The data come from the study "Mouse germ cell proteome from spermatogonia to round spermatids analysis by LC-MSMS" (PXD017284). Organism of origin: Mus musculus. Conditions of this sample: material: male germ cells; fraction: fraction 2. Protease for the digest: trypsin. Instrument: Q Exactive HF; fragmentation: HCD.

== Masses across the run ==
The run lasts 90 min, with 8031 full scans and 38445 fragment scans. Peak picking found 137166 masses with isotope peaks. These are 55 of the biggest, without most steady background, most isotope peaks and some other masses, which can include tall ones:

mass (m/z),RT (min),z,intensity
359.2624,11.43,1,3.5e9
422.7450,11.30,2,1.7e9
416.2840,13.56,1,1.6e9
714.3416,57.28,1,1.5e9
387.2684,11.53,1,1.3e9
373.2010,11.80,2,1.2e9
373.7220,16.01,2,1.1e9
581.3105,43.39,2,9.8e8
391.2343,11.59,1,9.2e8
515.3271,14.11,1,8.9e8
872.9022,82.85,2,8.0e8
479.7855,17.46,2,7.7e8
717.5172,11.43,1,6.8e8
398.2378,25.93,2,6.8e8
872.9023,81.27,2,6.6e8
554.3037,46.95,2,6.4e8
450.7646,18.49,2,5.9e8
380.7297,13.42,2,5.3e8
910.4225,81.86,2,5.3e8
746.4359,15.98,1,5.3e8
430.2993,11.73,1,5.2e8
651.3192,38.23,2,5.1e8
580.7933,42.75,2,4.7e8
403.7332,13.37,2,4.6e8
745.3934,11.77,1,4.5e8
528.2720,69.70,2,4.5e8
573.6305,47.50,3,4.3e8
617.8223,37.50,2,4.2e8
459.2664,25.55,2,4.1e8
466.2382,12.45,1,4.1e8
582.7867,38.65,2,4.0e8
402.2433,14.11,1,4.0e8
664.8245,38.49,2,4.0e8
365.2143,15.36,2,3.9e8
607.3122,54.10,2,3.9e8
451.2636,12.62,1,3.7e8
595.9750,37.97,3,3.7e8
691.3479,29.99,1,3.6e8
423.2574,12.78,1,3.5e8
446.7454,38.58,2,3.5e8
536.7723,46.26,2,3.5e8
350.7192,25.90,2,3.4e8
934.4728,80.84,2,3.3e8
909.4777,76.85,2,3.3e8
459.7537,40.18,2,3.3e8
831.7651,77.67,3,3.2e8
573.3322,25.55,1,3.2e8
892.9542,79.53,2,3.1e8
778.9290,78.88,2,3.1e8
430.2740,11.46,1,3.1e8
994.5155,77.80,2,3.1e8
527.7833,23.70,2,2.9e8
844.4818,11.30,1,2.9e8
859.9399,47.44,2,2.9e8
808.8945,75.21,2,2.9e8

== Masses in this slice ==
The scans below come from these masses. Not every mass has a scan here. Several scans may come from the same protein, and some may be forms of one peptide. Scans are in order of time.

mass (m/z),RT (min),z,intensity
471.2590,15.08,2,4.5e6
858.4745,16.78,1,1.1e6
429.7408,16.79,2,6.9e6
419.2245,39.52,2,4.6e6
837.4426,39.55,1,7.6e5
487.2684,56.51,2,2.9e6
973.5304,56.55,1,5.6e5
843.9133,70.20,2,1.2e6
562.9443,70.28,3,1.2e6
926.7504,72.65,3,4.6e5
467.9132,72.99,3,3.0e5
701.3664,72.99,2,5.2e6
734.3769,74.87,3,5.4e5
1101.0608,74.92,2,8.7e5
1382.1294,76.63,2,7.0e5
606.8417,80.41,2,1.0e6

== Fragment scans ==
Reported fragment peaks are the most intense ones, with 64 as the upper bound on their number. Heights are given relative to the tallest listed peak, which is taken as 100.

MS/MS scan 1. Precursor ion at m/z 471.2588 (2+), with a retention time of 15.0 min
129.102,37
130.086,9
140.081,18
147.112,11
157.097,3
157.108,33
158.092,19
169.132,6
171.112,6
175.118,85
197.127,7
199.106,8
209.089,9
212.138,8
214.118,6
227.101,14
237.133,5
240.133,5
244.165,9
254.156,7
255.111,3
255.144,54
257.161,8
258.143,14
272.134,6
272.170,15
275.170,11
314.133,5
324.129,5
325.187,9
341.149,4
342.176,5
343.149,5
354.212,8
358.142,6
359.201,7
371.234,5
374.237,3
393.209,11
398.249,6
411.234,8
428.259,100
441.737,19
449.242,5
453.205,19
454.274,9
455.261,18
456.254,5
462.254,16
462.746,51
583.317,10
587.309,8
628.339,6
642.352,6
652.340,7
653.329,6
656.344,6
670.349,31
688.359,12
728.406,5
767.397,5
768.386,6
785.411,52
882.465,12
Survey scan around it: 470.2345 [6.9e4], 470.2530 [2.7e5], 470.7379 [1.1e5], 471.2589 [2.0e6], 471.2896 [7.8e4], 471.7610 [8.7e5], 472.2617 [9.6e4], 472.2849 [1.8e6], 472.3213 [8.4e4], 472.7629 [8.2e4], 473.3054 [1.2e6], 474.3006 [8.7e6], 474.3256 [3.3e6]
Possible peptides:
* RPTDISPR | confident, 99%
Peak identities:
129.102,37 unassigned
130.086,9 unassigned
140.081,18 unassigned
147.112,11 unassigned
157.097,3 unassigned
157.108,33 y1-H2O
158.092,19 y1-NH3
169.132,6 unassigned
171.112,6 int PT-CO
175.118,85 y1
197.127,7 unassigned
199.106,8 int PT
209.089,9 unassigned
212.138,8 unassigned
214.118,6 unassigned
227.101,14 unassigned
237.133,5 b2-NH3
240.133,5 unassigned
244.165,9 unassigned
254.156,7 b2
255.111,3 unassigned
255.144,54 y2-NH3
257.161,8 unassigned
258.143,14 unassigned
272.134,6 unassigned
272.170,15 y2
275.170,11 unassigned
314.133,5 int PTD
324.129,5 unassigned
325.187,9 unassigned
341.149,4 unassigned
342.176,5 y3-NH3
343.149,5 unassigned
354.212,8 unassigned
358.142,6 unassigned
359.201,7 y3
371.234,5 unassigned
374.237,3 unassigned
393.209,11 y7(2+)
398.249,6 unassigned
411.234,8 unassigned
428.259,100 unassigned
441.737,19 unassigned
449.242,5 unassigned
453.205,19 b4-NH3
454.274,9 y4-H2O
455.261,18 y4-NH3
456.254,5 unassigned
462.254,16 precursor-H2O(2+)
462.746,51 precursor-NH3(2+)
583.317,10 b5
587.309,8 y5
628.339,6 unassigned
642.352,6 a6
652.340,7 b6-H2O
653.329,6 b6-NH3
656.344,6 unassigned
670.349,31 b6
688.359,12 y6
728.406,5 unassigned
767.397,5 b7
768.386,6 y7-NH3
785.411,52 y7
882.465,12 unassigned

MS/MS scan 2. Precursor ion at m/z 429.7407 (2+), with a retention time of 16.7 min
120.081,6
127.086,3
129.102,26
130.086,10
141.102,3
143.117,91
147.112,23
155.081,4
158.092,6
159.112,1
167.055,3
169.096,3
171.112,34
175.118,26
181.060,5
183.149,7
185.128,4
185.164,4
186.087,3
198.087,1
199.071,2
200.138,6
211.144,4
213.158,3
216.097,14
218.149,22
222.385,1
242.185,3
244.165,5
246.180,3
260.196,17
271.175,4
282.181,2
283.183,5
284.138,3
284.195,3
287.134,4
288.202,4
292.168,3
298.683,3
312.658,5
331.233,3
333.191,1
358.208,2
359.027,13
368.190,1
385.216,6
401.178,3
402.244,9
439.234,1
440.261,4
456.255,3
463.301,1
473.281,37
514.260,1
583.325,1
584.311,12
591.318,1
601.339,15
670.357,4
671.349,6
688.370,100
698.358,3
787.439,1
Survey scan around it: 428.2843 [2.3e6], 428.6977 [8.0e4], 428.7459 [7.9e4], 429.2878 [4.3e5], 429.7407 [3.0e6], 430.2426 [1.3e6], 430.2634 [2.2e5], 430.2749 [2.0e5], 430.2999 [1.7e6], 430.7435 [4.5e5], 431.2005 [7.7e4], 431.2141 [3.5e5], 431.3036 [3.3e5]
Possible peptides:
* AVSQANIR | confident, 99%
Peak identities:
120.081,6 unassigned
127.086,3 unassigned
129.102,26 unassigned
130.086,10 unassigned
141.102,3 unassigned
143.117,91 a2
147.112,23 unassigned
155.081,4 unassigned
158.092,6 y1-NH3
159.112,1 unassigned
167.055,3 unassigned
169.096,3 unassigned
171.112,34 b2
175.118,26 y1
181.060,5 unassigned
183.149,7 unassigned
185.128,4 unassigned
185.164,4 unassigned
186.087,3 int AN
198.087,1 int SQ-H2O
199.071,2 unassigned
200.138,6 unassigned
211.144,4 unassigned
213.158,3 unassigned
216.097,14 int SQ
218.149,22 unassigned
222.385,1 unassigned
242.185,3 unassigned
244.165,5 unassigned
246.180,3 unassigned
260.196,17 unassigned
271.175,4 y2-NH3
282.181,2 unassigned
283.183,5 unassigned
284.138,3 unassigned
284.195,3 unassigned
287.134,4 int SQA
288.202,4 y2
292.168,3 unassigned
298.683,3 unassigned
312.658,5 unassigned
331.233,3 unassigned
333.191,1 unassigned
358.208,2 unassigned
359.027,13 unassigned
368.190,1 b4-H2O
385.216,6 y3-NH3
401.178,3 int SQAN
402.244,9 y3
439.234,1 unassigned
440.261,4 unassigned
456.255,3 y4-NH3
463.301,1 unassigned
473.281,37 y4
514.260,1 unassigned
583.325,1 unassigned
584.311,12 y5-NH3
591.318,1 unassigned
601.339,15 y5
670.357,4 y6-H2O
671.349,6 y6-NH3
688.370,100 y6
698.358,3 unassigned
787.439,1 y7

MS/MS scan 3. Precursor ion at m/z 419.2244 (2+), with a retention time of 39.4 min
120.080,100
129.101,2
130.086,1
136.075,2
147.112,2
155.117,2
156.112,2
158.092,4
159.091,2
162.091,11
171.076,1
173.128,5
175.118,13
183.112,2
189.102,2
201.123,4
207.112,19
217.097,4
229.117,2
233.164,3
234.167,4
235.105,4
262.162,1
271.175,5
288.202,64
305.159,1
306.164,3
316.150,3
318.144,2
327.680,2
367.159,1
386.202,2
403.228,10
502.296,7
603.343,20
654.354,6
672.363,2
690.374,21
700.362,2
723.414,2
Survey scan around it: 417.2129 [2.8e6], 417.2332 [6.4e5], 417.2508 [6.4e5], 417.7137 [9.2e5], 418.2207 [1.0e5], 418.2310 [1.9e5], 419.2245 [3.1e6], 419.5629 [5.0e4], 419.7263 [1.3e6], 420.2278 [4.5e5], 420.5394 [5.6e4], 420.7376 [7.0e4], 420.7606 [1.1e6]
Possible peptides:
* FSTVDLR | confident, 99%
Peak identities:
120.080,100 F immonium
129.101,2 unassigned
130.086,1 unassigned
136.075,2 unassigned
147.112,2 unassigned
155.117,2 unassigned
156.112,2 unassigned
158.092,4 y1-NH3
159.091,2 unassigned
162.091,11 unassigned
171.076,1 unassigned
173.128,5 int TV-CO
175.118,13 y1
183.112,2 int TV-H2O
189.102,2 unassigned
201.123,4 int TV
207.112,19 a2
217.097,4 b2-H2O
229.117,2 int DL
233.164,3 unassigned
234.167,4 unassigned
235.105,4 b2
262.162,1 unassigned
271.175,5 y2-NH3
288.202,64 y2
305.159,1 unassigned
306.164,3 unassigned
316.150,3 int TVD
318.144,2 b3-H2O
327.680,2 unassigned
367.159,1 unassigned
386.202,2 y3-NH3
403.228,10 y3
502.296,7 y4
603.343,20 y5
654.354,6 unassigned
672.363,2 y6-H2O
690.374,21 y6
700.362,2 unassigned
723.414,2 unassigned

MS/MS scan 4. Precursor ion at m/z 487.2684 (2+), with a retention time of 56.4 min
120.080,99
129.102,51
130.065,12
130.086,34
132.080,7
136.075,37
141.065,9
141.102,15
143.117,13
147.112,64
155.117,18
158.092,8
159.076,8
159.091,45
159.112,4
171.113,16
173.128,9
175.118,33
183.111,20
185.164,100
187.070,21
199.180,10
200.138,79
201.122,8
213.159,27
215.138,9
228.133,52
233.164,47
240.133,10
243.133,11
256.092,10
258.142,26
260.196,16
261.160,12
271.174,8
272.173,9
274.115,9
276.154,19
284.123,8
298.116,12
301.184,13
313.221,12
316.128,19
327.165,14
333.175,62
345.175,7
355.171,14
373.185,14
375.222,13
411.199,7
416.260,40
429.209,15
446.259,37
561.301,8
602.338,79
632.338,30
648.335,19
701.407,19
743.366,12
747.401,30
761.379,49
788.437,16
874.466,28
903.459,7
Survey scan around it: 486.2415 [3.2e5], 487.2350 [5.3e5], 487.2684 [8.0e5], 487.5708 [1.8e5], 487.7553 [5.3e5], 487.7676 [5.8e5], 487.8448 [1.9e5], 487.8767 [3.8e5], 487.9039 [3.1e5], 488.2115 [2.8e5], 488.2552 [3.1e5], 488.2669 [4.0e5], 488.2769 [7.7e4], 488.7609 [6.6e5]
Possible peptides:
* VLEWIGEK | confident, 99%
Peak identities:
120.080,99 unassigned
129.102,51 y1-H2O
130.065,12 unassigned
130.086,34 y1-NH3
132.080,7 unassigned
136.075,37 unassigned
141.065,9 unassigned
141.102,15 unassigned
143.117,13 unassigned
147.112,64 y1
155.117,18 unassigned
158.092,8 unassigned
159.076,8 unassigned
159.091,45 W immonium
159.112,4 unassigned
171.113,16 unassigned
173.128,9 unassigned
175.118,33 unassigned
183.111,20 unassigned
185.164,100 a2
187.070,21 unassigned
199.180,10 unassigned
200.138,79 unassigned
201.122,8 unassigned
213.159,27 b2
215.138,9 unassigned
228.133,52 unassigned
233.164,47 unassigned
240.133,10 unassigned
243.133,11 unassigned
256.092,10 unassigned
258.142,26 y2-H2O
260.196,16 unassigned
261.160,12 unassigned
271.174,8 unassigned
272.173,9 unassigned
274.115,9 unassigned
276.154,19 y2
284.123,8 unassigned
298.116,12 unassigned
301.184,13 unassigned
313.221,12 unassigned
316.128,19 unassigned
327.165,14 unassigned
333.175,62 y3
345.175,7 unassigned
355.171,14 unassigned
373.185,14 unassigned
375.222,13 unassigned
411.199,7 int LEW-H2O
416.260,40 unassigned
429.209,15 int LEW
446.259,37 y4
561.301,8 unassigned
602.338,79 unassigned
632.338,30 y5
648.335,19 unassigned
701.407,19 unassigned
743.366,12 y6-H2O
747.401,30 unassigned
761.379,49 y6
788.437,16 unassigned
874.466,28 y7
903.459,7 unassigned
Probable co-eluting peptide: NIVSWVEK (2+, m/z 487.77): b2 = 228.133, y3 = 375.222, y4 = 561.301, y5 = 648.335, y6 = 747.401

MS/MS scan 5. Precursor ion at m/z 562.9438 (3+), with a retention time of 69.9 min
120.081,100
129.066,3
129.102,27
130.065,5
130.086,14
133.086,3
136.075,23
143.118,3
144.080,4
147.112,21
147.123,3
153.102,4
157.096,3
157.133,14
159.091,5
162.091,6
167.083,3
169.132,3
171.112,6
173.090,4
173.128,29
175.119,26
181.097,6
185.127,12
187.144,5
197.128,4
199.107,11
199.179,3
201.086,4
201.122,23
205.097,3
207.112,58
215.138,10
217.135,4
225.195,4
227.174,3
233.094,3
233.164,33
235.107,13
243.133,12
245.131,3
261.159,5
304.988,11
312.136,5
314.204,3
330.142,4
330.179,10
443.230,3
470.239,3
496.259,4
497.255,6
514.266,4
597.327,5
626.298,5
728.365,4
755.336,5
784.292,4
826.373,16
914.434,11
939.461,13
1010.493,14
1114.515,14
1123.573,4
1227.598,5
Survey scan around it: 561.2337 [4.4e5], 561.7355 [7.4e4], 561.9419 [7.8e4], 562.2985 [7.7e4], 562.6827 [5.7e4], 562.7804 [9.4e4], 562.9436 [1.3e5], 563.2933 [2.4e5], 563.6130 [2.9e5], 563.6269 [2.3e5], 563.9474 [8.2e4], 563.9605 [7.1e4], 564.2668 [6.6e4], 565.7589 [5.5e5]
Possible peptides:
* SFPTMLALAEEGQHR | confident, 99%
Peak identities:
120.081,100 F immonium
129.066,3 unassigned
129.102,27 unassigned
130.065,5 unassigned
130.086,14 unassigned
133.086,3 unassigned
136.075,23 unassigned
143.118,3 unassigned
144.080,4 unassigned
147.112,21 unassigned
147.123,3 unassigned
153.102,4 unassigned
157.096,3 unassigned
157.133,14 unassigned
159.091,5 unassigned
162.091,6 unassigned
167.083,3 unassigned
169.132,3 unassigned
171.112,6 unassigned
173.090,4 unassigned
173.128,29 unassigned
175.119,26 y1
181.097,6 unassigned
185.127,12 unassigned
187.144,5 unassigned
197.128,4 unassigned
199.107,11 unassigned
199.179,3 unassigned
201.086,4 unassigned
201.122,23 unassigned
205.097,3 unassigned
207.112,58 a2
215.138,10 unassigned
217.135,4 unassigned
225.195,4 unassigned
227.174,3 unassigned
233.094,3 unassigned
233.164,33 unassigned
235.107,13 b2
243.133,12 unassigned
245.131,3 unassigned
261.159,5 unassigned
304.988,11 unassigned
312.136,5 unassigned
314.204,3 unassigned
330.142,4 unassigned
330.179,10 unassigned
443.230,3 int PTML
470.239,3 y8(2+)
496.259,4 unassigned
497.255,6 y4
514.266,4 int PTMLA
597.327,5 unassigned
626.298,5 y5
728.365,4 unassigned
755.336,5 y6
784.292,4 unassigned
826.373,16 y7
914.434,11 unassigned
939.461,13 y8
1010.493,14 y9
1114.515,14 unassigned
1123.573,4 y10
1227.598,5 unassigned

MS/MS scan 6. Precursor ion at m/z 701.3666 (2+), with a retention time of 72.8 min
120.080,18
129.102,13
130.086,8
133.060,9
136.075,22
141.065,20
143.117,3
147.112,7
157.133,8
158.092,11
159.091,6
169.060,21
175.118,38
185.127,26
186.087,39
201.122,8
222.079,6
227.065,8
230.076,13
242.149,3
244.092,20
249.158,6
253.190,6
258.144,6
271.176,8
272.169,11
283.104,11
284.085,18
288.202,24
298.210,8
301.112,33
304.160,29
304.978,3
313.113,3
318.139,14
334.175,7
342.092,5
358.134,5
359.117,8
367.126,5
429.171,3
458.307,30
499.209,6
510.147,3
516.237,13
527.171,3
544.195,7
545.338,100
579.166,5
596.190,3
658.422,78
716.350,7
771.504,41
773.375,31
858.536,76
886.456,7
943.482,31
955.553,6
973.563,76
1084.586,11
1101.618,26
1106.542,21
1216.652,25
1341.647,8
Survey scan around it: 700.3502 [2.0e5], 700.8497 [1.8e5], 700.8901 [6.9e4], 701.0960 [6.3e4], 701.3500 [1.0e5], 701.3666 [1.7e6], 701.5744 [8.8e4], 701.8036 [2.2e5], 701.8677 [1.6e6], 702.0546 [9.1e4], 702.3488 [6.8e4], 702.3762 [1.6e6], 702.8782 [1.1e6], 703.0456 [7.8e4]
Possible peptides:
* ANDQDSLISGILR | confident, 99%
Peak identities:
120.080,18 unassigned
129.102,13 unassigned
130.086,8 unassigned
133.060,9 unassigned
136.075,22 unassigned
141.065,20 unassigned
143.117,3 unassigned
147.112,7 unassigned
157.133,8 unassigned
158.092,11 a2
159.091,6 unassigned
169.060,21 b2-NH3
175.118,38 y1
185.127,26 unassigned
186.087,39 b2
201.122,8 int SL
222.079,6 unassigned
227.065,8 unassigned
230.076,13 int ND
242.149,3 unassigned
244.092,20 int DQ
249.158,6 unassigned
253.190,6 unassigned
258.144,6 int ISG
271.176,8 y2-NH3
272.169,11 unassigned
283.104,11 b3-H2O
284.085,18 b3-NH3
288.202,24 y2
298.210,8 unassigned
301.112,33 b3
304.160,29 unassigned
304.978,3 unassigned
313.113,3 unassigned
318.139,14 unassigned
334.175,7 unassigned
342.092,5 unassigned
358.134,5 int NDQ
359.117,8 int DQD
367.126,5 unassigned
429.171,3 b4
458.307,30 y4
499.209,6 unassigned
510.147,3 unassigned
516.237,13 unassigned
527.171,3 b5-NH3
544.195,7 b5
545.338,100 y5
579.166,5 unassigned
596.190,3 unassigned
658.422,78 y6
716.350,7 unassigned
771.504,41 y7
773.375,31 unassigned
858.536,76 y8
886.456,7 unassigned
943.482,31 unassigned
955.553,6 y9-H2O
973.563,76 y9
1084.586,11 y10-NH3
1101.618,26 y10
1106.542,21 unassigned
1216.652,25 y11
1341.647,8 unassigned

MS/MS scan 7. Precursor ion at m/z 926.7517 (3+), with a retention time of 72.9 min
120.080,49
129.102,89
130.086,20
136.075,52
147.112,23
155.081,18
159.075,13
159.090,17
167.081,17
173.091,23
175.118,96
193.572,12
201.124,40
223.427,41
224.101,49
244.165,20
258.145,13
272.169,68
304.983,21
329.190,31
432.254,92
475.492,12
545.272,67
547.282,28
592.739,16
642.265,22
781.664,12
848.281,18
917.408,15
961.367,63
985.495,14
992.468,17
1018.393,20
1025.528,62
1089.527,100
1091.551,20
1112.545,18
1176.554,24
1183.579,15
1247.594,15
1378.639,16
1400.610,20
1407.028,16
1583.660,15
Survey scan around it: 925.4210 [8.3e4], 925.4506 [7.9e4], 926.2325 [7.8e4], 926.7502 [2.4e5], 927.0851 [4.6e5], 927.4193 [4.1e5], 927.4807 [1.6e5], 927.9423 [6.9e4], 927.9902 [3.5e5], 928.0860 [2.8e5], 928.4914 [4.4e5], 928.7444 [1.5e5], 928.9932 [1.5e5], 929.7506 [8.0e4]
Possible peptides:
* SMDHFDDIGPSVVMASPGM[Oxidation]IQN[Deamidated]GLSR | probable, 85%
* none of these | unlikely, 15%
Peak identities:
120.080,49 F immonium
129.102,89 unassigned
130.086,20 unassigned
136.075,52 unassigned
147.112,23 unassigned
155.081,18 int GP
159.075,13 int AS
159.090,17 unassigned
167.081,17 unassigned
173.091,23 unassigned
175.118,96 y1
193.572,12 unassigned
201.124,40 int LS
223.427,41 unassigned
224.101,49 unassigned
244.165,20 unassigned
258.145,13 int GLS
272.169,68 unassigned
304.983,21 unassigned
329.190,31 unassigned
432.254,92 y4
475.492,12 unassigned
545.272,67 y10(2+)
547.282,28 y5
592.739,16 b11-H2O(2+)
642.265,22 b12-H2O(2+)
781.664,12 unassigned
848.281,18 b7
917.408,15 unassigned
961.367,63 b8
985.495,14 unassigned
992.468,17 y9
1018.393,20 b9
1025.528,62 y10-CH4SO
1089.527,100 y10
1091.551,20 unassigned
1112.545,18 unassigned
1176.554,24 y11
1183.579,15 unassigned
1247.594,15 y12
1378.639,16 y13
1400.610,20 b13
1407.028,16 unassigned
1583.660,15 unassigned

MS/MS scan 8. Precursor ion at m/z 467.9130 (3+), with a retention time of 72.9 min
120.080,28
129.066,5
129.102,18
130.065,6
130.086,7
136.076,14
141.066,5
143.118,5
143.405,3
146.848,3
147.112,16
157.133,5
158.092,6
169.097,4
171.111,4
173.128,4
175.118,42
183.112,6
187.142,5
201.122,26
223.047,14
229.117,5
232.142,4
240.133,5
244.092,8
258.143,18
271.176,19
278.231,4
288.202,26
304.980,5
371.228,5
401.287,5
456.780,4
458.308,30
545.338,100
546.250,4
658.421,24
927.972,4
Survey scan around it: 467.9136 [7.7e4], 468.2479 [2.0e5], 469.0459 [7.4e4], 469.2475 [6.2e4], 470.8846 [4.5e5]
The same neutral mass as scan 6, at another charge and at about the same time. Shared peaks include scan 6's y1, y2, y4, y5 and y6.
Possible peptides:
* ANDQDSLISGILR | confident, 99%
Peak identities:
120.080,28 unassigned
129.066,5 unassigned
129.102,18 unassigned
130.065,6 unassigned
130.086,7 unassigned
136.076,14 unassigned
141.066,5 unassigned
143.118,5 int GI-CO
143.405,3 unassigned
146.848,3 unassigned
147.112,16 unassigned
157.133,5 unassigned
158.092,6 a2
169.097,4 unassigned
171.111,4 int GI
173.128,4 int SL-CO
175.118,42 y1
183.112,6 int SL-H2O
187.142,5 unassigned
201.122,26 int SL
223.047,14 unassigned
229.117,5 unassigned
232.142,4 unassigned
240.133,5 int ISG-H2O
244.092,8 int DQ
258.143,18 int ISG
271.176,19 y2-NH3
278.231,4 unassigned
288.202,26 y2
304.980,5 unassigned
371.228,5 int LISG
401.287,5 y3
456.780,4 unassigned
458.308,30 y4
545.338,100 y5
546.250,4 unassigned
658.421,24 y6
927.972,4 unassigned

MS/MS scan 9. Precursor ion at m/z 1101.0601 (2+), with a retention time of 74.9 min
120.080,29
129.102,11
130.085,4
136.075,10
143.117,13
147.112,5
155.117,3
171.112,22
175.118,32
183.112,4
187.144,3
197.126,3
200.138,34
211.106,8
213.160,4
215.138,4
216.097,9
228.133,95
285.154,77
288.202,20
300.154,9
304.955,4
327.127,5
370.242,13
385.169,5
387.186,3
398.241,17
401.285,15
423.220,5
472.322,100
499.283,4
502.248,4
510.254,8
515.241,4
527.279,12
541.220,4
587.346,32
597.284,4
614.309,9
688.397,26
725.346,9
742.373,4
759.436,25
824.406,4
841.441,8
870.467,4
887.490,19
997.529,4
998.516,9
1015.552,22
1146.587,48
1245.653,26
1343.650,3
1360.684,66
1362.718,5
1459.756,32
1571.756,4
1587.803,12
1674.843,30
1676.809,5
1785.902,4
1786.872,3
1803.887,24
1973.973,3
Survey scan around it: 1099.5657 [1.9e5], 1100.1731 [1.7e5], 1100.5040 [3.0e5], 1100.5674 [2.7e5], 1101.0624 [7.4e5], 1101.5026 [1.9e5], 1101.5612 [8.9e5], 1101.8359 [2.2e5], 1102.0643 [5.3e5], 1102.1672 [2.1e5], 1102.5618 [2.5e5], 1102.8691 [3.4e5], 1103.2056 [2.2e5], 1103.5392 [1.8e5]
Possible peptides:
* NLGIESQVDVMQQATN[Deamidated]AILR | confident, 99%
Peak identities:
120.080,29 unassigned
129.102,11 unassigned
130.085,4 unassigned
136.075,10 unassigned
143.117,13 int LG-CO
147.112,5 unassigned
155.117,3 unassigned
171.112,22 int LG
175.118,32 y1
183.112,4 unassigned
187.144,3 unassigned
197.126,3 unassigned
200.138,34 a2
211.106,8 b2-NH3
213.160,4 unassigned
215.138,4 unassigned
216.097,9 int SQ
228.133,95 b2
285.154,77 b3
288.202,20 y2
300.154,9 int GIE
304.955,4 unassigned
327.127,5 unassigned
370.242,13 a4
385.169,5 unassigned
387.186,3 int GIES
398.241,17 b4
401.285,15 y3
423.220,5 unassigned
472.322,100 y4
499.283,4 a5
502.248,4 unassigned
510.254,8 b5-NH3
515.241,4 unassigned
527.279,12 b5
541.220,4 unassigned
587.346,32 y5
597.284,4 b6-NH3
614.309,9 b6
688.397,26 y6
725.346,9 b7-NH3
742.373,4 b7
759.436,25 y7
824.406,4 b8-NH3
841.441,8 b8
870.467,4 y8-NH3
887.490,19 y8
997.529,4 y9-H2O
998.516,9 y9-NH3
1015.552,22 y9
1146.587,48 y10
1245.653,26 y11
1343.650,3 y12-NH3
1360.684,66 y12
1362.718,5 unassigned
1459.756,32 y13
1571.756,4 unassigned
1587.803,12 y14
1674.843,30 y15
1676.809,5 unassigned
1785.902,4 unassigned
1786.872,3 y16-NH3
1803.887,24 y16
1973.973,3 y18

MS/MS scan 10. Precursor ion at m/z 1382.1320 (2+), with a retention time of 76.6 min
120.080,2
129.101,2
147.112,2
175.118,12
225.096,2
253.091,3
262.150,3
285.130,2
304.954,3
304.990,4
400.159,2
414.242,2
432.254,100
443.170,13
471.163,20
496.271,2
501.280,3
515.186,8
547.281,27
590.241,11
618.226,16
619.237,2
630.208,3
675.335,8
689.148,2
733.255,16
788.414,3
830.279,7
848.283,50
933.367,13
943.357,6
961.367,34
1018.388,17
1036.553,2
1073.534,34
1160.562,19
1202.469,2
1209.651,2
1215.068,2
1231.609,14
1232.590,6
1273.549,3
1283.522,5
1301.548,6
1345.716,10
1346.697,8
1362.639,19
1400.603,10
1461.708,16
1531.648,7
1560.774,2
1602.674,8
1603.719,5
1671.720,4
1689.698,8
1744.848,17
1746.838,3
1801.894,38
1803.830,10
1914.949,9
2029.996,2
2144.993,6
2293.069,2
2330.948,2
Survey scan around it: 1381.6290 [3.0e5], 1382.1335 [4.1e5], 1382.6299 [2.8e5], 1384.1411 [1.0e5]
Possible peptides:
* SMDHFDDIGPSVVMASPGMIQN[Deamidated]GLSR as its M+1 isotope | probable, 90%
Peak identities:
120.080,2 F immonium
129.101,2 unassigned
147.112,2 unassigned
175.118,12 y1
225.096,2 int DH-CO
253.091,3 int DH
262.150,3 y2
285.130,2 int HF
304.954,3 unassigned
304.990,4 unassigned
400.159,2 int DHF
414.242,2 y4-H2O
432.254,100 y4
443.170,13 a4
471.163,20 b4
496.271,2 unassigned
501.280,3 unassigned
515.186,8 int DHFD
547.281,27 y5
590.241,11 unassigned
618.226,16 b5
619.237,2 unassigned
630.208,3 unassigned
675.335,8 y6
689.148,2 unassigned
733.255,16 b6
788.414,3 y7
830.279,7 b7-H2O
848.283,50 b7
933.367,13 a8
943.357,6 b8-H2O
961.367,34 b8
1018.388,17 b9
1036.553,2 unassigned
1073.534,34 y10
1160.562,19 y11
1202.469,2 b11
1209.651,2 unassigned
1215.068,2 y23(2+)
1231.609,14 y12
1232.590,6 unassigned
1273.549,3 a12
1283.522,5 b12-H2O
1301.548,6 b12
1345.716,10 unassigned
1346.697,8 unassigned
1362.639,19 y13
1400.603,10 b13
1461.708,16 y14
1531.648,7 b14
1560.774,2 y15
1602.674,8 b15
1603.719,5 unassigned
1671.720,4 b16-H2O
1689.698,8 b16
1744.848,17 y17
1746.838,3 unassigned
1801.894,38 y18
1803.830,10 unassigned
1914.949,9 y19
2029.996,2 y20
2144.993,6 y21
2293.069,2 unassigned
2330.948,2 unassigned

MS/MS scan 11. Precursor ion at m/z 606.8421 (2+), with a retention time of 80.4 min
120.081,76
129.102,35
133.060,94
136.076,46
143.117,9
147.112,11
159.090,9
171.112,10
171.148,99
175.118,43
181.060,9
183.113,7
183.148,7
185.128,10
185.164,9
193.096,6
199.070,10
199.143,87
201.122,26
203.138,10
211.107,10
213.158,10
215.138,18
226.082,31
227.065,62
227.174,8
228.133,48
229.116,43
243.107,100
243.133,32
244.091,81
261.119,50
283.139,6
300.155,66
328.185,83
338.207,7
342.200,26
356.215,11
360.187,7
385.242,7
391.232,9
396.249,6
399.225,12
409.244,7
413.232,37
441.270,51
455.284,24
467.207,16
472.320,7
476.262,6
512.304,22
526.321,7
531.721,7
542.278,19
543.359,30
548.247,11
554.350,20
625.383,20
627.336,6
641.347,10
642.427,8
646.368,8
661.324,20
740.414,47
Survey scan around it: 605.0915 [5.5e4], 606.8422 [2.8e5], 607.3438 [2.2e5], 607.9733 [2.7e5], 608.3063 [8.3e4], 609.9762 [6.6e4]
Possible peptides:
* VVELLADIVQN | confident, 99%
Peak identities:
120.081,76 unassigned
129.102,35 unassigned
133.060,94 y1
136.076,46 unassigned
143.117,9 unassigned
147.112,11 unassigned
159.090,9 unassigned
171.112,10 unassigned
171.148,99 a2
175.118,43 unassigned
181.060,9 unassigned
183.113,7 unassigned
183.148,7 unassigned
185.128,10 unassigned
185.164,9 unassigned
193.096,6 unassigned
199.070,10 unassigned
199.143,87 b2
201.122,26 unassigned
203.138,10 unassigned
211.107,10 unassigned
213.158,10 unassigned
215.138,18 unassigned
226.082,31 unassigned
227.065,62 unassigned
227.174,8 unassigned
228.133,48 unassigned
229.116,43 unassigned
243.107,100 y2-H2O
243.133,32 unassigned
244.091,81 y2-NH3
261.119,50 y2
283.139,6 unassigned
300.155,66 int LAD
328.185,83 b3
338.207,7 int ELL-H2O
342.200,26 int VEL
356.215,11 int ELL
360.187,7 y3
385.242,7 unassigned
391.232,9 unassigned
396.249,6 unassigned
399.225,12 int ADIV
409.244,7 unassigned
413.232,37 unassigned
441.270,51 b4
455.284,24 int VELL
467.207,16 unassigned
472.320,7 unassigned
476.262,6 unassigned
512.304,22 unassigned
526.321,7 unassigned
531.721,7 unassigned
542.278,19 unassigned
543.359,30 unassigned
548.247,11 unassigned
554.350,20 b5
625.383,20 b6
627.336,6 unassigned
641.347,10 unassigned
642.427,8 unassigned
646.368,8 unassigned
661.324,20 unassigned
740.414,47 b7

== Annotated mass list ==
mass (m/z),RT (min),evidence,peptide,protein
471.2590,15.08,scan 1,RPTDISPR,Ctc1
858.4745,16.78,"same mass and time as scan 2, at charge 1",AVSQANIR,Ctc1
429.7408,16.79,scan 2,AVSQANIR,Ctc1
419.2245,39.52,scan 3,FSTVDLR,Nemf
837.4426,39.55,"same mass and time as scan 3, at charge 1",FSTVDLR,Nemf
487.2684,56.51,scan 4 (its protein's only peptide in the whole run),VLEWIGEK,Wdr73 (rests on one peptide)
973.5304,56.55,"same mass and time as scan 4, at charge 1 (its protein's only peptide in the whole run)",VLEWIGEK,Wdr73 (rests on one peptide)
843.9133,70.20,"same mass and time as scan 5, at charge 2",SFPTMLALAEEGQHR,Ctc1
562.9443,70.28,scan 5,SFPTMLALAEEGQHR,Ctc1
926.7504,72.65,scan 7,SMDHFDDIGPSVVMASPGM[Oxidation]IQN[Deamidated]GLSR,Cpsf3
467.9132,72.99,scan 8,ANDQDSLISGILR,Tbc1d15
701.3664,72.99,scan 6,ANDQDSLISGILR,Tbc1d15
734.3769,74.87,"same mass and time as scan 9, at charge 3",NLGIESQVDVMQQATN[Deamidated]AILR,Ddx46
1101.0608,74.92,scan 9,NLGIESQVDVMQQATN[Deamidated]AILR,Ddx46
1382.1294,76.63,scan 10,SMDHFDDIGPSVVMASPGMIQN[Deamidated]GLSR as its M+1 isotope,Cpsf3
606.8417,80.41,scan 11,VVELLADIVQN,Uqcrc1

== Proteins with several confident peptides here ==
- Scans 1, 2 and 5: 3 peptides of CST complex subunit CTC1 (Ctc1, Q5SUQ9). These scans cover residues 546-560, 1062-1069 and 1159-1166 of its 1212 residues.